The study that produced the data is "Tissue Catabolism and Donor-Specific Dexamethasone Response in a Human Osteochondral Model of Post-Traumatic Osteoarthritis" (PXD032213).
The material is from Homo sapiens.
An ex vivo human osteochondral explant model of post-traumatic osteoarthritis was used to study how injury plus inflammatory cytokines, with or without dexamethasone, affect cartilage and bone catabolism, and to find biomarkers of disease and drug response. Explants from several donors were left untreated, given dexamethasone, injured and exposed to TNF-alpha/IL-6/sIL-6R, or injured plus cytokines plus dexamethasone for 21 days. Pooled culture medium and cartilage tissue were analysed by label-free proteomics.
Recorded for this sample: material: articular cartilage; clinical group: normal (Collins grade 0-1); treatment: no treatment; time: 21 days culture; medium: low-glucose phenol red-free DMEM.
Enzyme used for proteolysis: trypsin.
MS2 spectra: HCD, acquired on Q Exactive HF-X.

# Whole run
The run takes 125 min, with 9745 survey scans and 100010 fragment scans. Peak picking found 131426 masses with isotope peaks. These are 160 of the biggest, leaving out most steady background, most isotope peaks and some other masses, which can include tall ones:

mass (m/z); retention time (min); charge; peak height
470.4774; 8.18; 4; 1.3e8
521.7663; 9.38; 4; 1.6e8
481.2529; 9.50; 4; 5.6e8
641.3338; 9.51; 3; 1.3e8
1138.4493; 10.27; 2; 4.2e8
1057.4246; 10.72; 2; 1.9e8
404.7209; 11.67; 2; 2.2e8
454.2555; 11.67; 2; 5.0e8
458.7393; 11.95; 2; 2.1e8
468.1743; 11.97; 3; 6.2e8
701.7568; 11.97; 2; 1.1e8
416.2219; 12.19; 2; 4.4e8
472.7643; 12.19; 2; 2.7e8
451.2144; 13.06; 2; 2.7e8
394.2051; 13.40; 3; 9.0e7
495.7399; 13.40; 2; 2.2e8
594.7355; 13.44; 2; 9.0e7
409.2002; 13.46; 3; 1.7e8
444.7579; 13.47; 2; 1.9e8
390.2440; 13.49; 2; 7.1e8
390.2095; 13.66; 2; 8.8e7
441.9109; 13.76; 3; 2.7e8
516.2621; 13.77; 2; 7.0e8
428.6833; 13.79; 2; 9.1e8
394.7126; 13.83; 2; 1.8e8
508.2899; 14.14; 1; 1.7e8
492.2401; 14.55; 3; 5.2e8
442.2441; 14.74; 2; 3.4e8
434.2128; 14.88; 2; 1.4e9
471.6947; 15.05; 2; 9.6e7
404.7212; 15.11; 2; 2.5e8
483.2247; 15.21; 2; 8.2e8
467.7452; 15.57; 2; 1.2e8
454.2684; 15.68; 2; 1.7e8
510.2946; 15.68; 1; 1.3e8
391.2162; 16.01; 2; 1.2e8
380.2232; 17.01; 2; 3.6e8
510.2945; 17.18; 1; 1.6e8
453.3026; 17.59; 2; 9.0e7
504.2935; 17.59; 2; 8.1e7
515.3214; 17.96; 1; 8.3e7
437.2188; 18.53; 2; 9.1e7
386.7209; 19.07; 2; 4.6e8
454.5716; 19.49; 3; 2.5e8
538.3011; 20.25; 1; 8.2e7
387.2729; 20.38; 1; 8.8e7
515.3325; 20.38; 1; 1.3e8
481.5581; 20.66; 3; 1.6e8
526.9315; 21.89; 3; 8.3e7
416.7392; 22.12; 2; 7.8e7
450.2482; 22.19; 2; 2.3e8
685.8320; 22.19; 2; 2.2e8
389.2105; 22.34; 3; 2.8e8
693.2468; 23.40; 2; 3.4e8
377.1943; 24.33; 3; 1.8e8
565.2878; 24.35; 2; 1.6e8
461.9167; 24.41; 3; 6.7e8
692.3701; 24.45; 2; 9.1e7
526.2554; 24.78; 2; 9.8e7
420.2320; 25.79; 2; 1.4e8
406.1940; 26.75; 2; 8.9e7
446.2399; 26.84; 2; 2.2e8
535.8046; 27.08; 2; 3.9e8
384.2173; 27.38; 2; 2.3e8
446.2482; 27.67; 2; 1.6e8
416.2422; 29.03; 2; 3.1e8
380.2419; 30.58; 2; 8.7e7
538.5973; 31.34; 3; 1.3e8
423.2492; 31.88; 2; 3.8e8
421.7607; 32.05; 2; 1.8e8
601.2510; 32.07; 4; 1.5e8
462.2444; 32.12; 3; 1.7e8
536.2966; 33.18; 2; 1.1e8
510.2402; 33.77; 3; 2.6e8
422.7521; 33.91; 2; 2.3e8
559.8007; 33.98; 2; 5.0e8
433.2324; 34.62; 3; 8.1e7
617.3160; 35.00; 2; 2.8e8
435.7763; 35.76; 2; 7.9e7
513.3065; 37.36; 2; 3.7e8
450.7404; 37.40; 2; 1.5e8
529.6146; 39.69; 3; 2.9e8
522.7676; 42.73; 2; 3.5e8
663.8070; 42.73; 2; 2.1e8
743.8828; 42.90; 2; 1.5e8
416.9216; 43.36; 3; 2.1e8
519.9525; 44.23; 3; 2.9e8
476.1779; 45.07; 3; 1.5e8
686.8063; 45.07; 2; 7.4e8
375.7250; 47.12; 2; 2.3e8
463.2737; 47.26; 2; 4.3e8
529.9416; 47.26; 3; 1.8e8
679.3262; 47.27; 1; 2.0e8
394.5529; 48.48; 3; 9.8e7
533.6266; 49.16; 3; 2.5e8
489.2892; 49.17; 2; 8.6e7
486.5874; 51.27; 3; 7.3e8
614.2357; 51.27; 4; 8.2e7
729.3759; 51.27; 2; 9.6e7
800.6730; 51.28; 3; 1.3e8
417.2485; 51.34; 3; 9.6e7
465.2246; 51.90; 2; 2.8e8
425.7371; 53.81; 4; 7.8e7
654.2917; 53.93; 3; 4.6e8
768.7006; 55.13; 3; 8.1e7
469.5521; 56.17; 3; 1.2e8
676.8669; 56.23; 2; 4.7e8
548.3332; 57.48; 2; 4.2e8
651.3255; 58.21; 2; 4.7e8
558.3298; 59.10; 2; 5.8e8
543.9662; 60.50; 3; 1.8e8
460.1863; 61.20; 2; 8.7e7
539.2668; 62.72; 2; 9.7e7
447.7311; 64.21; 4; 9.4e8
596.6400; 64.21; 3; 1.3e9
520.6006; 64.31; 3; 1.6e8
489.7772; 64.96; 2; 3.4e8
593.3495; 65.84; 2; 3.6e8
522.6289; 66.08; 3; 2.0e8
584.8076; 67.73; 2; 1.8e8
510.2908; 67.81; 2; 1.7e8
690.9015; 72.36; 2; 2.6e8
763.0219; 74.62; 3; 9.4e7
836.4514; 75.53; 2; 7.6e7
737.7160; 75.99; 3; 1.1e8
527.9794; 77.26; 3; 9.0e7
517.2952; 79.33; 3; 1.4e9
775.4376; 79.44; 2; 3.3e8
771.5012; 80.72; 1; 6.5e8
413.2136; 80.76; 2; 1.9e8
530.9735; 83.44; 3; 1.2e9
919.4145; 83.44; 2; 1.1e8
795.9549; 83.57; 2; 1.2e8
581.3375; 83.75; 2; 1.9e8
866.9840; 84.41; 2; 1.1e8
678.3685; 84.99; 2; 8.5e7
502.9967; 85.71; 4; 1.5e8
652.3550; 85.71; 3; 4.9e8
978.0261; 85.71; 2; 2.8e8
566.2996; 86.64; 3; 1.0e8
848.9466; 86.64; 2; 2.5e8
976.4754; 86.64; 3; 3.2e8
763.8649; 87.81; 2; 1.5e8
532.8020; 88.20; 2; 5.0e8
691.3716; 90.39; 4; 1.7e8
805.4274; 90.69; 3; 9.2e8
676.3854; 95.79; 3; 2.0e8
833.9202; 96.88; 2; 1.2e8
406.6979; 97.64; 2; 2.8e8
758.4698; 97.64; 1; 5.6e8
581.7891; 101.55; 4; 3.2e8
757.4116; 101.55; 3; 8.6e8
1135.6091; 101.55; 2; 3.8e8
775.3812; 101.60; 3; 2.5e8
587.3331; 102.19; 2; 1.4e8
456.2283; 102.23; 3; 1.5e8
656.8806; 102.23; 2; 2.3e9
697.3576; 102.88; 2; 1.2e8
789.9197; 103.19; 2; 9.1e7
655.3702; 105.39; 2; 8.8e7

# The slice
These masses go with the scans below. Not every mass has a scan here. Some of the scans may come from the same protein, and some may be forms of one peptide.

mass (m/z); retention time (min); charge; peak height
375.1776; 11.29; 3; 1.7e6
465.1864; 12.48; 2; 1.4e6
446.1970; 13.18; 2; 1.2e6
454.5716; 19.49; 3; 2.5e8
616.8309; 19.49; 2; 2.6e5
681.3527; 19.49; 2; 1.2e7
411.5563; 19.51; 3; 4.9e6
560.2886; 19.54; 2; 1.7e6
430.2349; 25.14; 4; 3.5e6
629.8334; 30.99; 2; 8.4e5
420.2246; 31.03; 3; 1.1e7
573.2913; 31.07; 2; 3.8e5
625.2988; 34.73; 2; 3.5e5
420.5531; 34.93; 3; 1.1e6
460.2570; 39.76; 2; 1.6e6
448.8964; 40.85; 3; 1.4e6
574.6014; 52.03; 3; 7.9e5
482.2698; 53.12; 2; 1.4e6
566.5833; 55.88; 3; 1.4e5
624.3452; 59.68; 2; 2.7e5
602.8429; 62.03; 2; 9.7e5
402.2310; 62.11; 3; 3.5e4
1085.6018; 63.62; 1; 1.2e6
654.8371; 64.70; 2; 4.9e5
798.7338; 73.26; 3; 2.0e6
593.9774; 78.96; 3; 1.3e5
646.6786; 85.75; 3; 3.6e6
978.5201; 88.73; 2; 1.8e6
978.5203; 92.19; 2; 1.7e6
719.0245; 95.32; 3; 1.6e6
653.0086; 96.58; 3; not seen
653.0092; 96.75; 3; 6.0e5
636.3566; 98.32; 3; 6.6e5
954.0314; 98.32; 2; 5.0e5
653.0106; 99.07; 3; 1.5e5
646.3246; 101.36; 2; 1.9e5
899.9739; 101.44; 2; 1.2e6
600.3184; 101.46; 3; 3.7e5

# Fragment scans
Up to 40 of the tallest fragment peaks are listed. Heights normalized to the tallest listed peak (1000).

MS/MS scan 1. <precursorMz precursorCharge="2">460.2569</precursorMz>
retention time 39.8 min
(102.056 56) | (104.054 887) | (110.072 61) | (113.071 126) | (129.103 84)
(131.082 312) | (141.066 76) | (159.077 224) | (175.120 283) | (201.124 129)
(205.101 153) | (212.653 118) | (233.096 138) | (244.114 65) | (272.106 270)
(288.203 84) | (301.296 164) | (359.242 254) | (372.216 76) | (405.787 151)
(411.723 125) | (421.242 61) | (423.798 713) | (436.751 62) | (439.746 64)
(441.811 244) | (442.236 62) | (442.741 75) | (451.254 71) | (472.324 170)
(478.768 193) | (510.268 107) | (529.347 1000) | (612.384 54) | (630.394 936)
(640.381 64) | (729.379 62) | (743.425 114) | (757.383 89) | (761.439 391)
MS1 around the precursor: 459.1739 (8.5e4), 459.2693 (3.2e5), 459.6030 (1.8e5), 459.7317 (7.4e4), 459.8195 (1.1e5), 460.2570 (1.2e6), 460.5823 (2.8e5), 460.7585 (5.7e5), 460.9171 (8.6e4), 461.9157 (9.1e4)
Candidate: GTMTGLALR, confident
Protein: Matrilin-4 (MATN4, O95460)
Fragment ions: 529.347 is y5; 630.394 is y6; 104.054 is Imm-M; 761.439 is y7; 131.082 is a2; 175.120 is y1; 272.106 is b3-H2O; 359.242 is y3; 159.077 is b2; 472.324 is y4; 205.101 is internal TM-CO; 233.096 is internal TM; 743.425 is y7-H2O; 288.203 is y2; 141.066 is b2-H2O; 372.216 is y7-H2O 2+; 451.254 is p-H2O 2+; 612.384 is y6-H2O

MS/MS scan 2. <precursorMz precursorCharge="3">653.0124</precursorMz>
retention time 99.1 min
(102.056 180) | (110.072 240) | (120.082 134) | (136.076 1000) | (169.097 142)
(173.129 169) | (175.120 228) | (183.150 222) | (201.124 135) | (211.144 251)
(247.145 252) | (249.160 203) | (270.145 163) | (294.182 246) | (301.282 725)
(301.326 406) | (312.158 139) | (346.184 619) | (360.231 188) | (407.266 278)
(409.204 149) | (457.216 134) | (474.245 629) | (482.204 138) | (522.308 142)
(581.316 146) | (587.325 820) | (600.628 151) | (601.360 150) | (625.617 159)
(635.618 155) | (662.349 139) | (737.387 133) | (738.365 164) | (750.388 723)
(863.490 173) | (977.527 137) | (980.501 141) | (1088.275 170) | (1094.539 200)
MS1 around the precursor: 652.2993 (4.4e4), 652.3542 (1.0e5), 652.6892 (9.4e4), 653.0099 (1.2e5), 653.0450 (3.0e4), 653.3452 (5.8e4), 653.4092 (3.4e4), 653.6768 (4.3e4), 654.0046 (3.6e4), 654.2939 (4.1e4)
Candidate: IPPVN[Deamidated]TN[Deamidated]LENLYLQGNR, possible; else IPPVNTN[Deamidated]LENLYLQGNR as its M+1 isotope, unlikely; else IPPVN[Deamidated]TNLENLYLQGNR as its M+1 isotope, unlikely
Protein: Fibromodulin (FMOD, Q06828)
Fragment ions, taking the likeliest candidate: 136.076 is Imm-Y; 587.325 is y5; 750.388 is y6; 474.245 is y4; 346.184 is y3; 407.266 is b4; 211.144 is b2; 294.182 is internal PPV; 175.120 is y1; 183.150 is a2; 1094.539 is b10; 102.056 is Imm-E; 863.490 is y7; 738.365 is b7; 980.501 is b9; 312.158 is internal PVN[Deamidated]; 977.527 is y8; 457.216 is y4-NH3

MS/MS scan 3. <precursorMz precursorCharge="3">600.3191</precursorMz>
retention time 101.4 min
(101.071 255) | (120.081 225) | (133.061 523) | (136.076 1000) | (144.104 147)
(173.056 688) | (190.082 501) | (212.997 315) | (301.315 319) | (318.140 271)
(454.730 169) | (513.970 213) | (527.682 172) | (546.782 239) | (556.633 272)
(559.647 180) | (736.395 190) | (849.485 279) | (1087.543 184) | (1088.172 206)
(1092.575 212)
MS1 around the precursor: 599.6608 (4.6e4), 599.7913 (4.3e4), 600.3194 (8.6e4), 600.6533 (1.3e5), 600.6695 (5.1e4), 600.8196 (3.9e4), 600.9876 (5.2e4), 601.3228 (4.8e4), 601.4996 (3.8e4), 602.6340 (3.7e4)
Candidate: IPPVNTNLENLYLQGN, probable
Protein: Fibromodulin (FMOD, Q06828)
Fragment ions: 136.076 is Imm-Y; 173.056 is y2-NH3; 133.061 is y1; 190.082 is y2; 849.485 is b8; 318.140 is y3; 101.071 is Imm-Q; 1092.575 is b10; 736.395 is b7

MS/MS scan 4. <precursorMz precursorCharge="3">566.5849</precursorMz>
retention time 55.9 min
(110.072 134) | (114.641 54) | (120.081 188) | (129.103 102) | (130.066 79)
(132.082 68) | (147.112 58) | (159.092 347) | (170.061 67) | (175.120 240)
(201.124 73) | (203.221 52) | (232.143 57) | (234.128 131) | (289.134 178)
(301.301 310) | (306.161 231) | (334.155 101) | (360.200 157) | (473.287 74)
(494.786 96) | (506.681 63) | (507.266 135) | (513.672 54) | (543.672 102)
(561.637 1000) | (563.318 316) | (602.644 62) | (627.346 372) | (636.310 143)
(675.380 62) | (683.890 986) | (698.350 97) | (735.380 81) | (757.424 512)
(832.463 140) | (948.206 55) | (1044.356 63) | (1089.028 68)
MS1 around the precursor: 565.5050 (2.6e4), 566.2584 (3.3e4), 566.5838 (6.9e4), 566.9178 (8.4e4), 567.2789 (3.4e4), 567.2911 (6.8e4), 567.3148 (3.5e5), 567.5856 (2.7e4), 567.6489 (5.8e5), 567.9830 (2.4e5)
Candidate: SPC[Carbamidomethyl]EC[Carbamidomethyl]ESLVEFQGR, probable
Protein: Matrilin-4 (MATN4, O95460)
Fragment ions: 175.120 is y1; 120.081 is Imm-F; 360.200 is y3; 636.310 is y5; 507.266 is y4; 735.380 is y6; 232.143 is y2

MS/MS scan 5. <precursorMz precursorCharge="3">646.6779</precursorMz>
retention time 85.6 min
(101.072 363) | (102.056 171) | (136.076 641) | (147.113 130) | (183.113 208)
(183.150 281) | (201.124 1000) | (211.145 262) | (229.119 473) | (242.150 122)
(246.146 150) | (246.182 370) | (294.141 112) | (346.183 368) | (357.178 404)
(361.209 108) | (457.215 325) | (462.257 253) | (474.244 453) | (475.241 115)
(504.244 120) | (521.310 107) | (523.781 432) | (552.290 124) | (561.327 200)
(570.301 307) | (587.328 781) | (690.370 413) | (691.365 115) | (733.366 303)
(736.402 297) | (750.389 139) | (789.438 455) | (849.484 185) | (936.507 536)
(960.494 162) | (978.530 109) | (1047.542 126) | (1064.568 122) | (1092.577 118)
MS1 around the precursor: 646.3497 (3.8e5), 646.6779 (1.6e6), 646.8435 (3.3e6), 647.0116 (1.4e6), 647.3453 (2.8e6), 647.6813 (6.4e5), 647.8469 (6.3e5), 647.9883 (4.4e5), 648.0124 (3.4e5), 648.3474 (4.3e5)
Candidate: not identified

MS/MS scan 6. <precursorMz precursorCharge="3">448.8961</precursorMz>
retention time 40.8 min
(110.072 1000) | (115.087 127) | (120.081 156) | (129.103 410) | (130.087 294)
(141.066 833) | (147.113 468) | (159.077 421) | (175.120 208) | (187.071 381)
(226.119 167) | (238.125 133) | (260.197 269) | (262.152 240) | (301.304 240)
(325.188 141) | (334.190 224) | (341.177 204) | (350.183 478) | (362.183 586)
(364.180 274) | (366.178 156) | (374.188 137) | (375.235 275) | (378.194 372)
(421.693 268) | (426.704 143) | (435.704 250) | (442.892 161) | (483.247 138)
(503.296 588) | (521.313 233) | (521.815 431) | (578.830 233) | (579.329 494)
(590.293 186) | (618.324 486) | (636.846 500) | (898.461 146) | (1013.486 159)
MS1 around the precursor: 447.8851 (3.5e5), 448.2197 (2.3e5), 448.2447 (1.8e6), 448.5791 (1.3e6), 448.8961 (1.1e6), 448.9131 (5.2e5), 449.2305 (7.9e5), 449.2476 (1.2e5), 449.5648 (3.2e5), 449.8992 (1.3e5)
Candidate: ELHLDHN[Ammonia-loss]QISR, likely
Protein: Fibromodulin (FMOD, Q06828), if the peptide is right
Fragment ions: 110.072 is Imm-H; 503.296 is y4; 362.183 is b3-H2O; 375.235 is y3; 364.180 is b6-H2O 2+; 421.693 is b7 2+; 262.152 is y2; 175.120 is y1; 590.293 is b5-H2O; 442.892 is p-H2O 3+; 366.178 is internal HLD; 426.704 is y7 2+; 483.247 is y8 2+

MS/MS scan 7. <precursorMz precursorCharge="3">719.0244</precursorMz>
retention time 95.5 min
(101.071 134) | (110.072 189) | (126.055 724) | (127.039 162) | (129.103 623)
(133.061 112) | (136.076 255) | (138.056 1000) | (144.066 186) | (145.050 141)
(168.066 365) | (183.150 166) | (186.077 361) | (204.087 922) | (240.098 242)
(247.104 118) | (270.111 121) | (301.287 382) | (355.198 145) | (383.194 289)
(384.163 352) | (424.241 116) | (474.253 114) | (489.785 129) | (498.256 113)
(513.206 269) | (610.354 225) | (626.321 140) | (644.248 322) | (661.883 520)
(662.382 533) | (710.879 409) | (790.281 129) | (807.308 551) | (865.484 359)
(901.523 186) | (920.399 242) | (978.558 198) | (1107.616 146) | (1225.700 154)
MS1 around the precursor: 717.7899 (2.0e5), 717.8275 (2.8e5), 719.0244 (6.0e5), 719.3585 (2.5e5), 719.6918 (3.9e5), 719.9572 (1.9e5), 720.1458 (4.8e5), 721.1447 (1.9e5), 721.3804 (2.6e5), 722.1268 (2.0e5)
Candidate: KVPDGLPSALEQLYMEHNN, confident
Protein: Fibromodulin (FMOD, Q06828)
Fragment ions: 807.308 is y6; 865.484 is b9; 384.163 is y3; 644.248 is y5; 383.194 is internal PDGL; 513.206 is y4; 136.076 is Imm-Y; 920.399 is y7; 610.354 is b6; 978.558 is b10; 110.072 is Imm-H; 1107.616 is b11; 355.198 is internal GLPS; 101.071 is Imm-Q; 790.281 is y6-NH3; 489.785 is b10 2+; 270.111 is internal PDG; 247.104 is y2; 424.241 is b9-H2O 2+; 498.256 is internal PSALE; 133.061 is y1

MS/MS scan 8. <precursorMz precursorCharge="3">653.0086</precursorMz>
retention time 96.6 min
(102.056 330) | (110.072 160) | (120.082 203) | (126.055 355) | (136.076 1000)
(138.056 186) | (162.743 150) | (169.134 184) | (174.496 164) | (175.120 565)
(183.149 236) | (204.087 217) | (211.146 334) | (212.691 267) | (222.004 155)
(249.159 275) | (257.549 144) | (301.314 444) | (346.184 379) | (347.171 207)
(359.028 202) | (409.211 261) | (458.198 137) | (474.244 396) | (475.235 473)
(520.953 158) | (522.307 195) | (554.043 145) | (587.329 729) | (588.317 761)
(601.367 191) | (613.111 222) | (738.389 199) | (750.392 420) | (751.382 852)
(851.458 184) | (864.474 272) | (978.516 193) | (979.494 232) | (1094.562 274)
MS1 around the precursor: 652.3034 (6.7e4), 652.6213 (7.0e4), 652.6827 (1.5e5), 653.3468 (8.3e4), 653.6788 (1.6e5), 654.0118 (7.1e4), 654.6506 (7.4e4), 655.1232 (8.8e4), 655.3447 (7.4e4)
Candidate: IPPVN[Deamidated]TNLENLYLQGN[Deamidated]R, possible; else IPPVNTN[Deamidated]LENLYLQGN[Deamidated]R, unlikely; else IPPVNTNLEN[Deamidated]LYLQGN[Deamidated]R, unlikely
Protein: Fibromodulin (FMOD, Q06828)
Fragment ions, taking the likeliest candidate: 136.076 is Imm-Y; 751.382 is y6; 588.317 is y5; 175.120 is y1; 475.235 is y4; 211.146 is b2; 102.056 is Imm-E; 864.474 is y7; 409.211 is internal PPVN[Deamidated]; 183.149 is a2; 347.171 is y3; 522.307 is b5; 978.516 is y8; 458.198 is y4-NH3

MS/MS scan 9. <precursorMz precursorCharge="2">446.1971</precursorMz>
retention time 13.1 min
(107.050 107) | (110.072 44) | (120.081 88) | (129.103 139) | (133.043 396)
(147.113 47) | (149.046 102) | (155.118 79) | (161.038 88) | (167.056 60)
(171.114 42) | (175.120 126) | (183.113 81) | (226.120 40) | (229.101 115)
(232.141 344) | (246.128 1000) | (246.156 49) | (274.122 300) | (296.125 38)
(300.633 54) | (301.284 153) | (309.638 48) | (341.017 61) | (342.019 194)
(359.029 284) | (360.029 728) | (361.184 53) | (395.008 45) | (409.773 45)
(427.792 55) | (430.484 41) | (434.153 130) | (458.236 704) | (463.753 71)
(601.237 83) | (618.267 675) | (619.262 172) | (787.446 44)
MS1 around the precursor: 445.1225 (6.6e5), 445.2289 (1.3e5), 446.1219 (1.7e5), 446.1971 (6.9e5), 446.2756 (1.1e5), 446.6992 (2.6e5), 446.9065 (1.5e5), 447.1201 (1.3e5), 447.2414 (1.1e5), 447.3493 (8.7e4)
Candidate: C[Carbamidomethyl]LC[Carbamidomethyl]PEGR, confident
Protein: Matrilin-4 (MATN4, O95460)
Fragment ions: 246.128 is a2; 458.236 is y4; 618.267 is y5; 133.043 is a1; 232.141 is y2; 274.122 is b2; 434.153 is b3; 175.120 is y1; 601.237 is y5-NH3; 300.633 is y5-H2O 2+; 361.184 is y3; 309.638 is y5 2+

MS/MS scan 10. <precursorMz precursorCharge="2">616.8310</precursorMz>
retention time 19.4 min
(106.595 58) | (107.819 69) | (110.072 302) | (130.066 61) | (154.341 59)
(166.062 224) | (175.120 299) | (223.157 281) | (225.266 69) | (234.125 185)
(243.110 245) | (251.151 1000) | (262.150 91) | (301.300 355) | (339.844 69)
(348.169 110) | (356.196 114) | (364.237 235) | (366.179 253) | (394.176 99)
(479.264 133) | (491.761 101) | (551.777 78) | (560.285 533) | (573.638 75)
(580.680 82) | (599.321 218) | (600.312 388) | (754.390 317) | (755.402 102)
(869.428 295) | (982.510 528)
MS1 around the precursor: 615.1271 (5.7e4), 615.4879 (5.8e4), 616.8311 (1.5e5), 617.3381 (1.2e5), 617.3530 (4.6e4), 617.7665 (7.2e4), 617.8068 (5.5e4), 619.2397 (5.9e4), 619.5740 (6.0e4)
Candidate: LHLDHNQISR, confident
Protein: Fibromodulin (FMOD, Q06828)
Fragment ions: 251.151 is b2; 560.285 is y9 2+; 982.510 is y8; 600.312 is y5-NH3; 754.390 is y6; 110.072 is Imm-H; 175.120 is y1; 869.428 is y7; 223.157 is a2; 366.179 is internal HLD; 243.110 is internal NQ; 364.237 is b3; 599.321 is y5-H2O; 479.264 is b4; 356.196 is internal NQI; 491.761 is y8 2+; 262.150 is y2; 551.777 is y9-NH3 2+

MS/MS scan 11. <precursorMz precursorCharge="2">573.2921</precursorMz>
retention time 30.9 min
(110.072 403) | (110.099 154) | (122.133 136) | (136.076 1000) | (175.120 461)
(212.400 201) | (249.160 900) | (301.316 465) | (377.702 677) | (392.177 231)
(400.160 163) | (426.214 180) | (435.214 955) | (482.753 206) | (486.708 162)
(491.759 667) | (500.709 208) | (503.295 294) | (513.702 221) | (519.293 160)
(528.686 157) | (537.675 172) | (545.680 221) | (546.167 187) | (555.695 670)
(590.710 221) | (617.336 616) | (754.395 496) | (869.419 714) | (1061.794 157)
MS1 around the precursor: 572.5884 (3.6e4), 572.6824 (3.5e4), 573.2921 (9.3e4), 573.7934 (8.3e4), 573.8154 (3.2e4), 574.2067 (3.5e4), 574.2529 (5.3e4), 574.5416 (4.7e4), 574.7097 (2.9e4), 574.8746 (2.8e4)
Candidate: YLDHNNLTR, confident
Protein: Fibromodulin (FMOD, Q06828)
Fragment ions: 136.076 is Imm-Y; 435.214 is y7 2+; 249.160 is a2; 869.419 is y7; 377.702 is y6 2+; 491.759 is y8 2+; 617.336 is y5; 754.395 is y6; 175.120 is y1; 110.072 is Imm-H; 503.295 is y4; 392.177 is b3; 482.753 is y8-H2O 2+; 426.214 is y7-H2O 2+

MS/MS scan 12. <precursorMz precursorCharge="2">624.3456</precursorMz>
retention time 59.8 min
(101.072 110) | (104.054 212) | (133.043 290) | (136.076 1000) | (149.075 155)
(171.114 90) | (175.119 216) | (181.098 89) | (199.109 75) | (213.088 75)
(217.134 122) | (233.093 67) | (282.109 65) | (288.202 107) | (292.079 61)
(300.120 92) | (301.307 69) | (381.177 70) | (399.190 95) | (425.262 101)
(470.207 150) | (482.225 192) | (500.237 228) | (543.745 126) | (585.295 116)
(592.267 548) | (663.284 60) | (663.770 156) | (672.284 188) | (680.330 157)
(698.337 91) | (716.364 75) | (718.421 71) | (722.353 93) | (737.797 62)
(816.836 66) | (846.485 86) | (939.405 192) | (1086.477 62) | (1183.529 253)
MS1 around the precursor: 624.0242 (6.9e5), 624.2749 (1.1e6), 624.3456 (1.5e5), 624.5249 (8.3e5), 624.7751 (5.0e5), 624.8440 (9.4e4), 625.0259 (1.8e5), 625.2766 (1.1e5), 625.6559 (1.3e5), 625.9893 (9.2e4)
Candidate: SSQVQSVFPLR, likely
Protein: Matrilin-4 (MATN4, O95460), if the peptide is right
Fragment ions: 175.119 is y1; 101.072 is Imm-Q; 288.202 is y2; 698.337 is b7-H2O; 846.485 is y7; 716.364 is b7; 718.421 is y6

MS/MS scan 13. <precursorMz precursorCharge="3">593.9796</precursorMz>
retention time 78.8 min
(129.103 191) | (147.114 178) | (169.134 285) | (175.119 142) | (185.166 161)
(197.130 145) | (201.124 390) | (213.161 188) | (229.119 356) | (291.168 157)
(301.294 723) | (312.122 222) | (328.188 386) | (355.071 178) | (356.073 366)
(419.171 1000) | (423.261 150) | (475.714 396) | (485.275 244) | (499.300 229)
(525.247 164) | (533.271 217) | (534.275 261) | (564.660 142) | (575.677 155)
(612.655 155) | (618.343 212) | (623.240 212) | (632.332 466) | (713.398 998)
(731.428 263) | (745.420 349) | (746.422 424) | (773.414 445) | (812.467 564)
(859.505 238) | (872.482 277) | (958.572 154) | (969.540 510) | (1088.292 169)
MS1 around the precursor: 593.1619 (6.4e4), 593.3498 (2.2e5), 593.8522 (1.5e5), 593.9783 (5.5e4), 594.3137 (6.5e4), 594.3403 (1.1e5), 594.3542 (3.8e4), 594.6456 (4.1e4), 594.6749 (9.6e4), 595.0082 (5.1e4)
Candidate: C[Pyro-carbamidomethyl]REGHVDLVLLVDGSK, unlikely
Protein: Matrilin-4 (MATN4, O95460), if the peptide is right
Fragment ions: 419.171 is b7 2+; 475.714 is b8 2+; 328.188 is internal VDL; 731.428 is y7; 312.122 is b5 2+; 618.343 is y6; 623.240 is b5; 129.103 is y1-H2O; 147.114 is y1; 525.247 is b9 2+; 291.168 is y3

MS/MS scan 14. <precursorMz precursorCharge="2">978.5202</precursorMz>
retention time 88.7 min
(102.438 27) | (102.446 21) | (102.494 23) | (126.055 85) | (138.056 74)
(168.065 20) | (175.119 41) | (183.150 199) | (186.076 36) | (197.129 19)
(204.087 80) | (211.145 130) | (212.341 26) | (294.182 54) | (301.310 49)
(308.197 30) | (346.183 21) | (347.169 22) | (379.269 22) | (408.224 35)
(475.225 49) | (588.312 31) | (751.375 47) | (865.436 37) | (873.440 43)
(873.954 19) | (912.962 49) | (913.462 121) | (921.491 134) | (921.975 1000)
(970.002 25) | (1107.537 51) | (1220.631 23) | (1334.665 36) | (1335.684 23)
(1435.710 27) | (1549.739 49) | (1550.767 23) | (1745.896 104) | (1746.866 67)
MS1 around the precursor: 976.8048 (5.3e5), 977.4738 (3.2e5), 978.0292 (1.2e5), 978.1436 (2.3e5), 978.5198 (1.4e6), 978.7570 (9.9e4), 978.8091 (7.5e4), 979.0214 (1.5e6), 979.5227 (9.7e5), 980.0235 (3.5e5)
Candidate: IPPVNTNLENLYLQGN[Deamidated]R, likely; else IPPVNTNLENLYLQ[Deamidated]GNR, unlikely
Protein: Fibromodulin (FMOD, Q06828)
Fragment ions, taking the likeliest candidate: 921.975 is y16 2+; 183.150 is a2; 211.145 is b2; 913.462 is y16-NH3 2+; 1745.896 is y15; 294.182 is internal PPV; 1107.537 is y9; 475.225 is y4; 1549.739 is y13; 912.962 is y16-H2O 2+; 751.375 is y6; 873.440 is y15 2+; 175.119 is y1; 1334.665 is y11; 408.224 is internal PPVN; 588.312 is y5; 308.197 is b3; 1435.710 is y12; 970.002 is p-NH3 2+; 1220.631 is y10; 347.169 is y3; 197.129 is internal PV

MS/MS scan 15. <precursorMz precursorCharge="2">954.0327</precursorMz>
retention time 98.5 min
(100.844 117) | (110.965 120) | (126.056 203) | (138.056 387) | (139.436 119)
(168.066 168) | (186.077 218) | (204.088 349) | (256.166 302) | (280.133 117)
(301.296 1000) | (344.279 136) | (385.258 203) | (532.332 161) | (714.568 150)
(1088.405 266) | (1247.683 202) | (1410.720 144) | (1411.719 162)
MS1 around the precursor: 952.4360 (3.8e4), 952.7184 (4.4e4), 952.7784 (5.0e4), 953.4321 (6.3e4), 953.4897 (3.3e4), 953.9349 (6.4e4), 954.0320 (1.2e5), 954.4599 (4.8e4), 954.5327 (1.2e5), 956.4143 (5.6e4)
Candidate: VGVIQYSSQVQSVFPLR, probable
Protein: Matrilin-4 (MATN4, O95460)
Fragment ions: 256.166 is b3; 385.258 is y3; 1247.683 is y11; 1411.719 is y12 iso1; 532.332 is y4; 1410.720 is y12

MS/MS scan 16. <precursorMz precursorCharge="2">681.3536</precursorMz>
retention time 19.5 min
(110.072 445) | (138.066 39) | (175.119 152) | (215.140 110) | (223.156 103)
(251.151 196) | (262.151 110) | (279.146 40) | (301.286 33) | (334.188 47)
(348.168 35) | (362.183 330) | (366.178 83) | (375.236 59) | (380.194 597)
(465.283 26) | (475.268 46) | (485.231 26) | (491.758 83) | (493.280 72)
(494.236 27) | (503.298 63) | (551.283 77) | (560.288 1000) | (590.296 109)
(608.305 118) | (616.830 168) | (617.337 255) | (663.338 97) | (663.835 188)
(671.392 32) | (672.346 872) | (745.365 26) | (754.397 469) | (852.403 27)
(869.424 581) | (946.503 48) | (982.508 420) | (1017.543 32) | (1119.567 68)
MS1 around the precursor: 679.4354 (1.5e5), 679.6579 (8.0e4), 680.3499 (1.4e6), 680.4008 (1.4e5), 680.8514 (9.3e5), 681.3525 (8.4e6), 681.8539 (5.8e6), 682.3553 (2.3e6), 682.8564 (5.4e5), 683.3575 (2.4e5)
Against scan 10, the neutral mass is about 129.05 Da heavier. The two peak together, so the shorter may have broken off the longer in the ion source. Shared peaks include that scan's y1, y2, y6, y7, y8, y8 2+ and y9 2+. Shifted by that mass: scan 10's b2 to 380.194 (b3 here), b3 to 493.280 (b4 here), b4 to 608.305 (b5 here).
Candidate: ELHLDHNQISR, confident
Protein: Fibromodulin (FMOD, Q06828)
Fragment ions: 560.288 is y9 2+; 672.346 is p-H2O 2+; 380.194 is b3; 869.424 is y7; 754.397 is y6; 110.072 is Imm-H; 982.508 is y8; 362.183 is b3-H2O; 617.337 is y5; 251.151 is internal LH; 616.830 is y10 2+; 175.119 is y1; 608.305 is b5; 215.140 is a2; 262.151 is y2; 590.296 is b5-H2O; 223.156 is internal LH-CO; 491.758 is y8 2+; 366.178 is internal HLD; 551.283 is y9-H2O 2+; 493.280 is b4; 1119.567 is y9; 503.298 is y4; 375.236 is y3; 475.268 is b4-H2O; 494.236 is b8 2+; 852.403 is y7-NH3; 485.231 is b8-H2O 2+; 745.365 is b6; 465.283 is a4

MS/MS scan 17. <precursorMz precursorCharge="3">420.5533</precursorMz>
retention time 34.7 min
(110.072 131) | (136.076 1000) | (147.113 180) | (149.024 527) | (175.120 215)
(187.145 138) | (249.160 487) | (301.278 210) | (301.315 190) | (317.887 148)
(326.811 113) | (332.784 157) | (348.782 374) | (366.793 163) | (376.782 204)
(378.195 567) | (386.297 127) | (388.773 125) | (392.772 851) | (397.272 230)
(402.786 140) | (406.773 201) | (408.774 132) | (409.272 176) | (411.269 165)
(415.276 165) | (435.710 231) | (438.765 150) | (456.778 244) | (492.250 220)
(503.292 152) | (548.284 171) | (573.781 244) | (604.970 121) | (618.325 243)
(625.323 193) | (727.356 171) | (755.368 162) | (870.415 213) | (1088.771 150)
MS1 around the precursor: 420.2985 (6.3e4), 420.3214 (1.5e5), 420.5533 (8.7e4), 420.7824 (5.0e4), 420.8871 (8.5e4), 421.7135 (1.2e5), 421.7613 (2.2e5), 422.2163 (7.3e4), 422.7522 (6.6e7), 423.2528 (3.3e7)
Against scan 11, the neutral mass is about 114.07 Da heavier. Recurring here: scan 11's y1 and y4. Shifted by that mass, divided by the ion's charge: that scan's y7 2+ to 492.250 (y8 2+ here).
Candidate: LYLDHN[Deamidated]NLTR, likely
Protein: Fibromodulin (FMOD, Q06828), if the peptide is right
Fragment ions: 136.076 is Imm-Y; 378.195 is y6 2+; 249.160 is a2; 573.781 is y9 2+; 618.325 is y5; 435.710 is y7 2+; 492.250 is y8 2+; 175.120 is y1; 870.415 is y7; 755.368 is y6; 503.292 is y4; 110.072 is Imm-H

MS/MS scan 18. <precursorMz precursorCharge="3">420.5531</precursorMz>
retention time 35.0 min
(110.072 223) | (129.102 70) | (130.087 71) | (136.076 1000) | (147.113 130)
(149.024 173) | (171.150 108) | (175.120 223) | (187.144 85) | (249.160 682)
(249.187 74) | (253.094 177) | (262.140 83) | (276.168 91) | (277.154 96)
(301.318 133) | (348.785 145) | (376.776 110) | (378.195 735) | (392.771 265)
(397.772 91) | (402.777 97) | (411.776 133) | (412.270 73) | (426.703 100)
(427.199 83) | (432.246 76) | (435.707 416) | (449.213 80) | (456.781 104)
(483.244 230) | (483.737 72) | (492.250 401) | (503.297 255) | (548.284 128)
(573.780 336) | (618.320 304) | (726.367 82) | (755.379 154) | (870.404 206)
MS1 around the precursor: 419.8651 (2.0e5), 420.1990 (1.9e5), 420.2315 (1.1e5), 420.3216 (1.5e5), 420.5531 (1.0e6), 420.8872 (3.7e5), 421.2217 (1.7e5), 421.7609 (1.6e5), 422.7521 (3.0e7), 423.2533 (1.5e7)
Compared with scan 11, this peptide measures about 114.07 Da heavier. Recurring here: that scan's y1 and y4. Shifted by that mass, divided by the ion's charge: scan 11's y7 2+ to 492.250 (y8 2+ here).
Candidate: LYLDHN[Deamidated]NLTR, likely
Protein: Fibromodulin (FMOD, Q06828), if the peptide is right
Fragment ions: 136.076 is Imm-Y; 378.195 is y6 2+; 249.160 is a2; 435.707 is y7 2+; 492.250 is y8 2+; 573.780 is y9 2+; 618.320 is y5; 503.297 is y4; 483.244 is y8-H2O 2+; 110.072 is Imm-H; 175.120 is y1; 870.404 is y7; 253.094 is internal DH; 755.379 is y6; 426.703 is y7-H2O 2+; 277.154 is b2; 276.168 is y2; 427.199 is b7-H2O 2+; 483.737 is b8-H2O 2+

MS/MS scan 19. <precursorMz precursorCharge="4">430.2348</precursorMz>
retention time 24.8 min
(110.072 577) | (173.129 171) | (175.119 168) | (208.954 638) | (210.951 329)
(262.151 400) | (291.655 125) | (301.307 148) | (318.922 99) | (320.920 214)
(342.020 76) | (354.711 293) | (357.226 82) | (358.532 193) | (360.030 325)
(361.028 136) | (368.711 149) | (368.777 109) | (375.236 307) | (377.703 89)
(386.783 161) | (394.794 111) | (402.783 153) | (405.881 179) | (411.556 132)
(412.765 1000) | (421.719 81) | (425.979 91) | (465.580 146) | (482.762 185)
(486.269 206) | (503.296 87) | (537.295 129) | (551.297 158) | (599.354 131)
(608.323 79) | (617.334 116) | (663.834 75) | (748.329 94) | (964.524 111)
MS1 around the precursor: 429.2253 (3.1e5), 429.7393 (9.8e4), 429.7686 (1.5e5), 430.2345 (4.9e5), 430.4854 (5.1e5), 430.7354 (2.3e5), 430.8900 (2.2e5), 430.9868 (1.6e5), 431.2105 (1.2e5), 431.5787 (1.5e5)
Compared with scan 16, the neutral mass is about 356.22 Da heavier. Shared peaks include that scan's y1, y2, y3, y4 and y5. Shifted by that mass: that scan's b5 to 964.524 (b8 here).
Candidate: SLRELHLDHNQISR, confident
Protein: Fibromodulin (FMOD, Q06828)
Fragment ions: 110.072 is Imm-H; 262.151 is y2; 375.236 is y3; 486.269 is b4; 482.762 is b8 2+; 405.881 is b10 3+; 173.129 is a2; 175.119 is y1; 551.297 is b9 2+; 368.711 is b6 2+; 411.556 is y10 3+; 599.354 is b5; 617.334 is y5; 964.524 is b8; 425.979 is p-NH3 4+; 377.703 is y6 2+; 503.296 is y4; 357.226 is b3; 608.323 is b10 2+; 663.834 is b11-NH3 2+

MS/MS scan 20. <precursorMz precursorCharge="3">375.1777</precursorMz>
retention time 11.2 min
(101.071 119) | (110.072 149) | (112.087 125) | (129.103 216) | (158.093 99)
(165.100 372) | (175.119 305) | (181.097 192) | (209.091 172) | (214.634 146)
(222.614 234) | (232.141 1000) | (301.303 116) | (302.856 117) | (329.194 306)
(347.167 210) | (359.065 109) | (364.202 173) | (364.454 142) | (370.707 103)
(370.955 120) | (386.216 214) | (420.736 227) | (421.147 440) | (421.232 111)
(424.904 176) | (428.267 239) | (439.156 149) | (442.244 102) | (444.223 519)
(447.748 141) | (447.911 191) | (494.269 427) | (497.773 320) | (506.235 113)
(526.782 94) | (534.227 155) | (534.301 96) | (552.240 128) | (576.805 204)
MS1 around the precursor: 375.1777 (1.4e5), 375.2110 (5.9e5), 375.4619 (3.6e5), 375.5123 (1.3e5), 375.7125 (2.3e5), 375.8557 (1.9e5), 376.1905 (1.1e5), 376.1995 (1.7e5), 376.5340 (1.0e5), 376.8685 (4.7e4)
Candidate: EGHDLQPDGR, confident
Protein: Matrilin-4 (MATN4, O95460)
Fragment ions: 232.141 is y2; 444.223 is y4; 421.147 is b4-H2O; 175.119 is y1; 222.614 is y4 2+; 347.167 is y3; 534.227 is b5-H2O; 439.156 is b4; 110.072 is Imm-H; 552.240 is b5; 112.087 is Imm-R-NH3; 101.071 is Imm-Q; 158.093 is y1-NH3

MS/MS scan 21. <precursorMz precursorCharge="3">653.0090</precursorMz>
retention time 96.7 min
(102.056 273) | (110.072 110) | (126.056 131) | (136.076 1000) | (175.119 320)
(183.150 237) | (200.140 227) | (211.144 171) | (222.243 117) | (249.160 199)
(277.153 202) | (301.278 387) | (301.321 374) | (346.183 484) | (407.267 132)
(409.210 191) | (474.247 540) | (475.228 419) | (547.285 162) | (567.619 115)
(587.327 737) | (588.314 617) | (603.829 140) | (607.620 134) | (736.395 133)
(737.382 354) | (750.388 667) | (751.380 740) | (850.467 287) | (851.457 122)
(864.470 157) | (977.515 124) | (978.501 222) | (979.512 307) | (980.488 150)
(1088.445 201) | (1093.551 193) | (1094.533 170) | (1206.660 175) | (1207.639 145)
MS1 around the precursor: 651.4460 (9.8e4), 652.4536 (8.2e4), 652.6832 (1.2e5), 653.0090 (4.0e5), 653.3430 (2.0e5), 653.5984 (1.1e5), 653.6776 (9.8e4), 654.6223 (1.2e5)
Candidate: IPPVNTN[Deamidated]LENLYLQ[Deamidated]GNR, likely; else IPPVN[Deamidated]TNLENLYLQ[Deamidated]GNR, unlikely
Protein: Fibromodulin (FMOD, Q06828)
Fragment ions, taking the likeliest candidate: 136.076 is Imm-Y; 751.380 is y6; 588.314 is y5; 346.183 is y3; 475.228 is y4; 737.382 is b7; 175.119 is y1; 979.512 is b9; 850.467 is b8; 102.056 is Imm-E; 183.150 is a2; 978.501 is y8; 277.153 is internal LY; 249.160 is internal LY-CO; 1093.551 is b10; 211.144 is b2; 864.470 is y7; 407.267 is b4

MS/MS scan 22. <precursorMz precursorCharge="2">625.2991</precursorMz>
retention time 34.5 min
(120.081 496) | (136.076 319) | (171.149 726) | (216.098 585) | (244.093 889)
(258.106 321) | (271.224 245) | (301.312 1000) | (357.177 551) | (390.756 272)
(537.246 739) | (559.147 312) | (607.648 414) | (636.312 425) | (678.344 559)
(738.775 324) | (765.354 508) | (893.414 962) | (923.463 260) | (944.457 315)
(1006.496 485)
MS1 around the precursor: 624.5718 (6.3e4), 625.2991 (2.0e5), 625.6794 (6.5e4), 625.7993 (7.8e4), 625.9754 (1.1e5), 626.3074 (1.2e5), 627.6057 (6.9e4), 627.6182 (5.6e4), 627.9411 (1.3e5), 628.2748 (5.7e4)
Candidate: NEIQEVGSSMR, confident
Protein: Fibromodulin (FMOD, Q06828)
Fragment ions: 893.414 is y8; 244.093 is b2; 537.246 is y5; 216.098 is a2; 357.177 is b3; 765.354 is y7; 1006.496 is y9; 636.312 is y6; 258.106 is internal QE

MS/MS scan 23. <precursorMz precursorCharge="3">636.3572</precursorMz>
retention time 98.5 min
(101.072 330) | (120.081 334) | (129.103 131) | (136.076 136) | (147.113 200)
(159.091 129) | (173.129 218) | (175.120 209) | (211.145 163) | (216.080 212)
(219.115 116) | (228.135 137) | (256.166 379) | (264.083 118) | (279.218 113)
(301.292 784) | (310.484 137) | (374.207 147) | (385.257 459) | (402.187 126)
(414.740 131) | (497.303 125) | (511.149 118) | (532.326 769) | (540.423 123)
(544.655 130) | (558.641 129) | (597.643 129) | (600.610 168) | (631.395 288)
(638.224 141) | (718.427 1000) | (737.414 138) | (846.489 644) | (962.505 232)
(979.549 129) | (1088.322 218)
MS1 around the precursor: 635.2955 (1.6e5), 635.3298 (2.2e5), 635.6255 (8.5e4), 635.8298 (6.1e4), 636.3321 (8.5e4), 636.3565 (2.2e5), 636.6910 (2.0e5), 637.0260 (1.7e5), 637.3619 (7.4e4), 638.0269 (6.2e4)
The same neutral mass as scan 15, at another charge and at about the same time. Shared peaks include scan 15's b3, y3 and y4.
Candidate: VGVIQYSSQVQSVFPLR, confident
Protein: Matrilin-4 (MATN4, O95460)
Fragment ions: 718.427 is y6; 532.326 is y4; 846.489 is y7; 385.257 is y3; 256.166 is b3; 120.081 is Imm-F; 101.072 is Imm-Q; 631.395 is y5; 962.505 is b9; 175.120 is y1; 211.145 is internal PL; 228.135 is internal QV; 136.076 is Imm-Y; 414.740 is y7-H2O 2+; 129.103 is a2; 497.303 is b5

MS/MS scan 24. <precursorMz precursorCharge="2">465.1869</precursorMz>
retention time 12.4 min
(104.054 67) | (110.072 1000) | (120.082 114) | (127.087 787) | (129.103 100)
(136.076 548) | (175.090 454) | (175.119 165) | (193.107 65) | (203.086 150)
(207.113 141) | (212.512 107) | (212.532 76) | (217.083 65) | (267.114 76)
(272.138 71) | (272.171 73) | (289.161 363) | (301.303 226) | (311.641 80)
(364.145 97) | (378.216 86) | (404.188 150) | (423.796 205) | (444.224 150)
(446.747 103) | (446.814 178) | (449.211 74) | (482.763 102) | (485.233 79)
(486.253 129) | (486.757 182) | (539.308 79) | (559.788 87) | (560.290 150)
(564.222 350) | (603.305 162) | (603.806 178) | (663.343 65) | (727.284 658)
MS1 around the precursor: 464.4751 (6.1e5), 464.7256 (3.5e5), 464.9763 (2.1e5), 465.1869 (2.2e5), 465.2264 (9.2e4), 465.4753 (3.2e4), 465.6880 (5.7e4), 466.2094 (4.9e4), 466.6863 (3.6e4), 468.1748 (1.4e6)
Candidate: AMYC[Carbamidomethyl]DNR, confident
Protein: Fibromodulin (FMOD, Q06828)
Fragment ions: 727.284 is y5; 136.076 is Imm-Y; 175.090 is a2; 289.161 is y2; 564.222 is y4; 175.119 is y1; 404.188 is y3; 203.086 is b2; 364.145 is y5 2+; 272.138 is y2-NH3; 104.054 is Imm-M

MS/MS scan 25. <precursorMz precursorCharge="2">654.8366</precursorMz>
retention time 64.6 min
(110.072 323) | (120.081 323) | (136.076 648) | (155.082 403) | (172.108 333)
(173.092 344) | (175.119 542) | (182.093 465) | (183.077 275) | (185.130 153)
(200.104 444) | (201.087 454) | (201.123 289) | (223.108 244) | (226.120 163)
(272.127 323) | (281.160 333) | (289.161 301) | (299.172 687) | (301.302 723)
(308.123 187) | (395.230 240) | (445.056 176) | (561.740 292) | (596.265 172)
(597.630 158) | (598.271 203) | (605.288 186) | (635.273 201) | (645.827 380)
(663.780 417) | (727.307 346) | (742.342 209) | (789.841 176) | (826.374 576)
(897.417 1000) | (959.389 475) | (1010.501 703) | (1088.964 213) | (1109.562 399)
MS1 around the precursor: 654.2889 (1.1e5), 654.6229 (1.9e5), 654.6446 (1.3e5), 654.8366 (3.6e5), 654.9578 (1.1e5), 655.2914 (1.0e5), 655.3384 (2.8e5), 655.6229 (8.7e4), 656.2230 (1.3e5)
Candidate: QAVLAVEYMER, confident
Protein: Matrilin-4 (MATN4, O95460)
Fragment ions: 897.417 is y7; 1010.501 is y8; 299.172 is b3; 136.076 is Imm-Y; 826.374 is y6; 175.119 is y1; 182.093 is b2-H2O; 200.104 is b2; 1109.562 is y9; 645.827 is p-H2O 2+; 727.307 is y5; 281.160 is b3-H2O; 172.108 is a2; 183.077 is b2-NH3; 395.230 is b4-NH3; 598.271 is y4; 185.130 is internal LA
Likely interfering peptide: EAALSYGFYGC[Carbamidomethyl]HC[Carbamidomethyl]GVGGR, charge 3, m/z 654.29; its peaks: 201.087 is b2; 272.127 is b3; 289.161 is y3; 605.288 is y6; 742.342 is y7; 959.389 is y9

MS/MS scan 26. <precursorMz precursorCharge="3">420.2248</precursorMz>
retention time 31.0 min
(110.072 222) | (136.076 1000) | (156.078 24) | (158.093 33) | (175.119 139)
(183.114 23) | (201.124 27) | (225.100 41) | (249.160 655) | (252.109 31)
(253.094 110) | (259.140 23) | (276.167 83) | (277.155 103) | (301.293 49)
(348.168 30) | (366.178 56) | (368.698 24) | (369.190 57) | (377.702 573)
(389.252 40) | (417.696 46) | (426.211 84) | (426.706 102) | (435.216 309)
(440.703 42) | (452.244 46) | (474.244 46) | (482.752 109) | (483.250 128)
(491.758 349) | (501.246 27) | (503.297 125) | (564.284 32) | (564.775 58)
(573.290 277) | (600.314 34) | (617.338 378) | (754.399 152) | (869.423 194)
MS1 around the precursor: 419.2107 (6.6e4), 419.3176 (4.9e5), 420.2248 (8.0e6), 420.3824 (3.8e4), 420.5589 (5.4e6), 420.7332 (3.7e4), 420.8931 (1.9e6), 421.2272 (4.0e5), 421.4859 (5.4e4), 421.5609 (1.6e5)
Relative to scan 11, this peptide measures about 113.08 Da heavier. The two peak together, so the shorter may have broken off the longer in the ion source. Shared peaks include that scan's y1, y4, y5, y6, y6 2+, y7, y7 2+ and y8 2+.
Candidate: LYLDHNNLTR, confident
Protein: Fibromodulin (FMOD, Q06828)
Fragment ions: 136.076 is Imm-Y; 249.160 is a2; 377.702 is y6 2+; 617.338 is y5; 491.758 is y8 2+; 435.216 is y7 2+; 573.290 is y9 2+; 110.072 is Imm-H; 869.423 is y7; 754.399 is y6; 175.119 is y1; 483.250 is b8-H2O 2+; 503.297 is y4; 253.094 is internal DH; 482.752 is y8-H2O 2+; 277.155 is b2; 426.706 is b7-H2O 2+; 426.211 is y7-H2O 2+; 276.167 is y2; 564.775 is y9-NH3 2+; 369.190 is y6-NH3 2+; 366.178 is internal LDH; 225.100 is internal DH-CO; 389.252 is y3; 600.314 is y5-NH3; 158.093 is y1-NH3; 564.284 is y9-H2O 2+; 252.109 is internal HN; 368.698 is y6-H2O 2+

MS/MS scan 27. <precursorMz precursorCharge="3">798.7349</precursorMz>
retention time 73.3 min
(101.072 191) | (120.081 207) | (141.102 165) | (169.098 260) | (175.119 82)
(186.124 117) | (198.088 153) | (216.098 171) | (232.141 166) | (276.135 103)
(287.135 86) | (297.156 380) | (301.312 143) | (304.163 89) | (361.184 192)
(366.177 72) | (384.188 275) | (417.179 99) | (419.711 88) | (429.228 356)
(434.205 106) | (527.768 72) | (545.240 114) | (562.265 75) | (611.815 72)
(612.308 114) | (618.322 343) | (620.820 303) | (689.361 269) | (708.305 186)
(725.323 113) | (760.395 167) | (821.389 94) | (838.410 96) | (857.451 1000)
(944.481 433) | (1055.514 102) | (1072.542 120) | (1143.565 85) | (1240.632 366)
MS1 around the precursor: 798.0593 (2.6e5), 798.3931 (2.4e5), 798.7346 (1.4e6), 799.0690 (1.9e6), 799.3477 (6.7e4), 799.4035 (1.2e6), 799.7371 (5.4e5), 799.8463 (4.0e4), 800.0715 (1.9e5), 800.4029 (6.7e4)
Candidate: QSAFQYLQSTPAQSPAAGTVQGR as its M+1 isotope, probable
Protein: Cartilage intermediate layer protein 1 (CILP, O75339)
Fragment ions: 297.156 is internal PAQ; 384.188 is internal PAQS; 120.081 is Imm-F; 101.072 is a1; 708.305 is b6-NH3; 216.098 is b2; 232.141 is y2; 198.088 is b2-H2O; 545.240 is b5-NH3; 725.323 is b6; 434.205 is b4; 417.179 is b4-NH3; 838.410 is b7; 821.389 is b7-NH3; 287.135 is b3; 175.119 is y1; 562.265 is b5; 611.815 is y13-NH3 2+; 527.768 is y11-NH3 2+

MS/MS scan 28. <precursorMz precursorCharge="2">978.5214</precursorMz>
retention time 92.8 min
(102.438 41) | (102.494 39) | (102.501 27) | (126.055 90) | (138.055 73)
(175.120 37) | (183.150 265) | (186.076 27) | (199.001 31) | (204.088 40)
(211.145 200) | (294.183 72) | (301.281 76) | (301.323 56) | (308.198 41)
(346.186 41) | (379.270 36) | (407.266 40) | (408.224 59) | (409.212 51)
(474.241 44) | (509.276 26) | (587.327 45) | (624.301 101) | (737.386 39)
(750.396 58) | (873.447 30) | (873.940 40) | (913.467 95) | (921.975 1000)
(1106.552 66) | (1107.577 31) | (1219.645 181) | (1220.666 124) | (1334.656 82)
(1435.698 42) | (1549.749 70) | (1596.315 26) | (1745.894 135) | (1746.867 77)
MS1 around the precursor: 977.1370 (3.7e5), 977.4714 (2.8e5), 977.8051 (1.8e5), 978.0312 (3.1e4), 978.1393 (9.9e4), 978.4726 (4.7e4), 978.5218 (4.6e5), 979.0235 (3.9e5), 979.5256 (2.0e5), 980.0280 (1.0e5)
Candidate: IPPVNTN[Deamidated]LENLYLQGNR, probable
Protein: Fibromodulin (FMOD, Q06828)
Fragment ions: 921.975 is y16 2+; 183.150 is a2; 211.145 is b2; 1219.645 is y10; 1745.894 is y15; 624.301 is internal PPVNTN[Deamidated]; 913.467 is y16-NH3 2+; 1334.656 is y11; 294.183 is internal PPV; 1549.749 is y13; 1106.552 is y9; 408.224 is internal PPVN; 750.396 is y6; 587.327 is y5; 474.241 is y4; 1435.698 is y12; 346.186 is y3; 308.198 is b3; 407.266 is b4; 737.386 is b7; 175.120 is y1; 379.270 is a4; 873.447 is y15 2+; 509.276 is internal PPVNT

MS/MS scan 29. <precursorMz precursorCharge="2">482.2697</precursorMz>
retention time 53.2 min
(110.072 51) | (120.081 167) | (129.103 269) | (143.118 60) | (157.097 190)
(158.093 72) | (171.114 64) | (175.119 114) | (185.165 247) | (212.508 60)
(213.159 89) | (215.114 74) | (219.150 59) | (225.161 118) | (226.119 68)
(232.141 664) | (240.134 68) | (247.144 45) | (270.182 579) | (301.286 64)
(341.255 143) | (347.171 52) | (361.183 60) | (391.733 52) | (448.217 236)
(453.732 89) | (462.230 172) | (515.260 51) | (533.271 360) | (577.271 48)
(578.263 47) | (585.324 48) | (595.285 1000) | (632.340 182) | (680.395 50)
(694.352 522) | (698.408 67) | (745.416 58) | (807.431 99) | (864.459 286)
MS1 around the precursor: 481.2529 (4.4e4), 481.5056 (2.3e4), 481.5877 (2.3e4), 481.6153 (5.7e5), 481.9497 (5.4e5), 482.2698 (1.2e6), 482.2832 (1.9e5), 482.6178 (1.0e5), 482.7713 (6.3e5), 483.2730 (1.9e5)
Candidate: VGLVFTDGR, confident
Protein: Matrilin-4 (MATN4, O95460) (or a close relative)
Fragment ions: 595.285 is y5; 232.141 is y2; 270.182 is b3; 694.352 is y6; 864.459 is y8; 129.103 is a2; 185.165 is internal LV-CO; 448.217 is y4; 157.097 is b2; 120.081 is Imm-F; 175.119 is y1; 807.431 is y7; 213.159 is internal LV; 215.114 is y2-NH3; 158.093 is y1-NH3; 171.114 is internal GL; 143.118 is internal GL-CO; 219.150 is internal VF-CO; 347.171 is y3; 577.271 is y5-H2O; 578.263 is y5-NH3; 247.144 is internal VF
Likely interfering peptide: EKEVVLLVATEGR, charge 3, m/z 481.61; its peaks: 361.183 is y3; 462.230 is y4; 533.271 is y5; 585.324 is b5; 632.340 is y6; 698.408 is b6

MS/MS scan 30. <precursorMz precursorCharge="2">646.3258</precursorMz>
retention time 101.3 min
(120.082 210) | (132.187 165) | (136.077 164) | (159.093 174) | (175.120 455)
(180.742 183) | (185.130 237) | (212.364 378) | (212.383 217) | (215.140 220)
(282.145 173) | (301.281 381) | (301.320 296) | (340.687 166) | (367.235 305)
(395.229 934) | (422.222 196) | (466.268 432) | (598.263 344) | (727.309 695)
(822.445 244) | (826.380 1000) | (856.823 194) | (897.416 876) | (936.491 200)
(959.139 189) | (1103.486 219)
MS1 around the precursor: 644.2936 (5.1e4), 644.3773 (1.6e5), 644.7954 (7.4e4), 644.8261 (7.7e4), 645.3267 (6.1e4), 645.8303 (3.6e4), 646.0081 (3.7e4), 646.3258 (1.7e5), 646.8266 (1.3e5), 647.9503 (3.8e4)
Relative to scan 25, this peptide measures about 17.02 Da lighter. The peaks in common include scan 25's y1, y4, y5, y6 and y7. Moved by the same mass: that scan's b3 to 282.145.
Candidate: [Gln->pyro-Glu]-QAVLAVEYMER, confident
Protein: Matrilin-4 (MATN4, O95460)
Fragment ions: 826.380 is y6; 395.229 is b4; 897.416 is y7; 727.309 is y5; 175.120 is y1; 466.268 is b5; 598.263 is y4; 367.235 is a4; 185.130 is internal LA; 282.145 is b3; 136.077 is Imm-Y

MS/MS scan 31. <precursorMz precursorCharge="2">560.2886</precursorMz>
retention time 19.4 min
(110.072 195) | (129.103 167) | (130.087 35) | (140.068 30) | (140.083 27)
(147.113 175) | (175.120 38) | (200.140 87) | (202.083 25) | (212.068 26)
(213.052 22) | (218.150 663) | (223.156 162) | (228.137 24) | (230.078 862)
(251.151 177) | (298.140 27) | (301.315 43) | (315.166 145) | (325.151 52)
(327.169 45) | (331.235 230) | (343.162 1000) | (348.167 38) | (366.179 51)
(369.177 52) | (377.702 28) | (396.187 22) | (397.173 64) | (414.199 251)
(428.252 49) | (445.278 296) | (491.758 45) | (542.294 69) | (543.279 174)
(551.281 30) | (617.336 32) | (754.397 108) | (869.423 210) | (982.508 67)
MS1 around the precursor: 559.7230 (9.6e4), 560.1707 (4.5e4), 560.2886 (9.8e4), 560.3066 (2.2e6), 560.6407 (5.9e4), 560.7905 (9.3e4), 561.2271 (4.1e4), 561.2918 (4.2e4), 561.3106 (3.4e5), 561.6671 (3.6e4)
Relative to scan 10, the neutral mass is about 113.08 Da lighter. Shared peaks include that scan's y1, y6, y7, y8 and y8 2+. Shifted by that mass: that scan's b3 to 251.151 (b2 here), b4 to 366.179 (b3 here).
Candidate: HLDHNQISR, confident
Protein: Fibromodulin (FMOD, Q06828)
Fragment ions: 869.423 is y7; 110.072 is Imm-H; 251.151 is b2; 223.156 is a2; 754.397 is y6; 982.508 is y8; 366.179 is b3; 491.758 is y8 2+; 348.167 is b3-H2O; 175.120 is y1; 617.336 is y5; 551.281 is p-H2O 2+; 377.702 is y6 2+

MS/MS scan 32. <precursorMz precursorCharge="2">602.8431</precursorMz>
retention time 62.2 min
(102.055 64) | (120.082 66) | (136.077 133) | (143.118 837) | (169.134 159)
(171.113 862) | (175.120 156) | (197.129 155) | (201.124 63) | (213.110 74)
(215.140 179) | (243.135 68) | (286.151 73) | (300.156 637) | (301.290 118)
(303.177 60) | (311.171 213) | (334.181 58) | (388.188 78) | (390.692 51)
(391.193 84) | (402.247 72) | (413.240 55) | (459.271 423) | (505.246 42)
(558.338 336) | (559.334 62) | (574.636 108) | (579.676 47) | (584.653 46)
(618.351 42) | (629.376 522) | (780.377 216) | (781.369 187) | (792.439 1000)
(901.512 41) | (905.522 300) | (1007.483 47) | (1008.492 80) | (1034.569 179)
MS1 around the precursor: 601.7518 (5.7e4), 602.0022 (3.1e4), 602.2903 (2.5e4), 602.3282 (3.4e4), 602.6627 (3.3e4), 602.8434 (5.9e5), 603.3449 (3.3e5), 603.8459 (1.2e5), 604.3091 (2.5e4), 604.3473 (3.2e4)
Candidate: GIEIYAVGVQR, confident
Protein: Matrilin-4 (MATN4, O95460)
Fragment ions: 792.439 is y7; 171.113 is b2; 143.118 is a2; 300.156 is b3; 629.376 is y6; 459.271 is y4; 558.338 is y5; 905.522 is y8; 1034.569 is y9; 215.140 is internal IE-CO; 175.120 is y1; 136.077 is Imm-Y; 286.151 is y2-NH3; 402.247 is y3; 243.135 is internal IE; 102.055 is Imm-E; 303.177 is y2; 413.240 is b4

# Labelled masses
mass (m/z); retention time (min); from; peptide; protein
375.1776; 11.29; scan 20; EGHDLQPDGR; MATN4
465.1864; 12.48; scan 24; AMYC[Carbamidomethyl]DNR; FMOD
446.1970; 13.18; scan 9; C[Carbamidomethyl]LC[Carbamidomethyl]PEGR; MATN4
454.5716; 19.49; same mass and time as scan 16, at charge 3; ELHLDHNQISR; FMOD
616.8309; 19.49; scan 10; LHLDHNQISR; FMOD
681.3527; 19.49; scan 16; ELHLDHNQISR; FMOD
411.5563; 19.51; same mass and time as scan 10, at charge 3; LHLDHNQISR; FMOD
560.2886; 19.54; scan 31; HLDHNQISR; FMOD
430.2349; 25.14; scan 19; SLRELHLDHNQISR; FMOD
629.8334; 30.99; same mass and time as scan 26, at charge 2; LYLDHNNLTR; FMOD
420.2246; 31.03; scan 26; LYLDHNNLTR; FMOD
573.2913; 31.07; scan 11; YLDHNNLTR; FMOD
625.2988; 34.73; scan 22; NEIQEVGSSMR; FMOD
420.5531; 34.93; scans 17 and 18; LYLDHN[Deamidated]NLTR (uncertain); FMOD, if the peptide is right
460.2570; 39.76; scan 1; GTMTGLALR; MATN4
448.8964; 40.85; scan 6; ELHLDHN[Ammonia-loss]QISR (uncertain); FMOD, if the peptide is right
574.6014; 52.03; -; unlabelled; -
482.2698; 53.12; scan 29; VGLVFTDGR; MATN4 (or a close relative)
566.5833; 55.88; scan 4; SPC[Carbamidomethyl]EC[Carbamidomethyl]ESLVEFQGR; MATN4
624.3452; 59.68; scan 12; SSQVQSVFPLR (uncertain); MATN4, if the peptide is right
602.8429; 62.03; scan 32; GIEIYAVGVQR; MATN4
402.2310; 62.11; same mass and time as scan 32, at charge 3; GIEIYAVGVQR; MATN4
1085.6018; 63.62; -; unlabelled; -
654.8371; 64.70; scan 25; QAVLAVEYMER; MATN4
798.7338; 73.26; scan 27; QSAFQYLQSTPAQSPAAGTVQGR as its M+1 isotope; CILP
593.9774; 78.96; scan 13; C[Pyro-carbamidomethyl]REGHVDLVLLVDGSK (only a guess); MATN4, if the peptide is right
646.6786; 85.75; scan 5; unlabelled; -
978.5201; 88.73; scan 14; IPPVNTNLENLYLQGN[Deamidated]R (site uncertain); FMOD
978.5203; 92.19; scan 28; IPPVNTN[Deamidated]LENLYLQGNR; FMOD
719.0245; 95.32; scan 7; KVPDGLPSALEQLYMEHNN; FMOD
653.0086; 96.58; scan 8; IPPVN[Deamidated]TNLENLYLQGN[Deamidated]R (site uncertain); FMOD
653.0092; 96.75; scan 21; IPPVNTN[Deamidated]LENLYLQ[Deamidated]GNR (site uncertain); FMOD
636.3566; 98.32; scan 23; VGVIQYSSQVQSVFPLR; MATN4
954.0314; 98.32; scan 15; VGVIQYSSQVQSVFPLR; MATN4
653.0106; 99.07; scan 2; IPPVN[Deamidated]TN[Deamidated]LENLYLQGNR (uncertain); FMOD
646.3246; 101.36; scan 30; [Gln->pyro-Glu]-QAVLAVEYMER; MATN4
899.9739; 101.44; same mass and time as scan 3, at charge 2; IPPVNTNLENLYLQGN; FMOD
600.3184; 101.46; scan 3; IPPVNTNLENLYLQGN; FMOD

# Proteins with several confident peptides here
- Scans 1, 4, 9, 15, 20, 23, 25, 29, 30 and 32: 8 peptides of Matrilin-4 (MATN4, O95460). These scans cover residues 73-89, 165-175, 325-334, 362-368, 451-470, 493-501 and 579-592 of its 622 residues. 1 of the peptides could also come from a close relative. Scans 12 and 13 may belong here too.
- Scans 2, 3, 7, 8, 10, 11, 14, 16, 19, 21, 22, 24, 26, 28 and 31: 11 peptides of Fibromodulin (FMOD, Q06828). These scans cover residues 89-95, 160-169, 177-190, 210-220, 237-255 and 308-324 of its 376 residues. Scans 6, 17 and 18 may belong here too.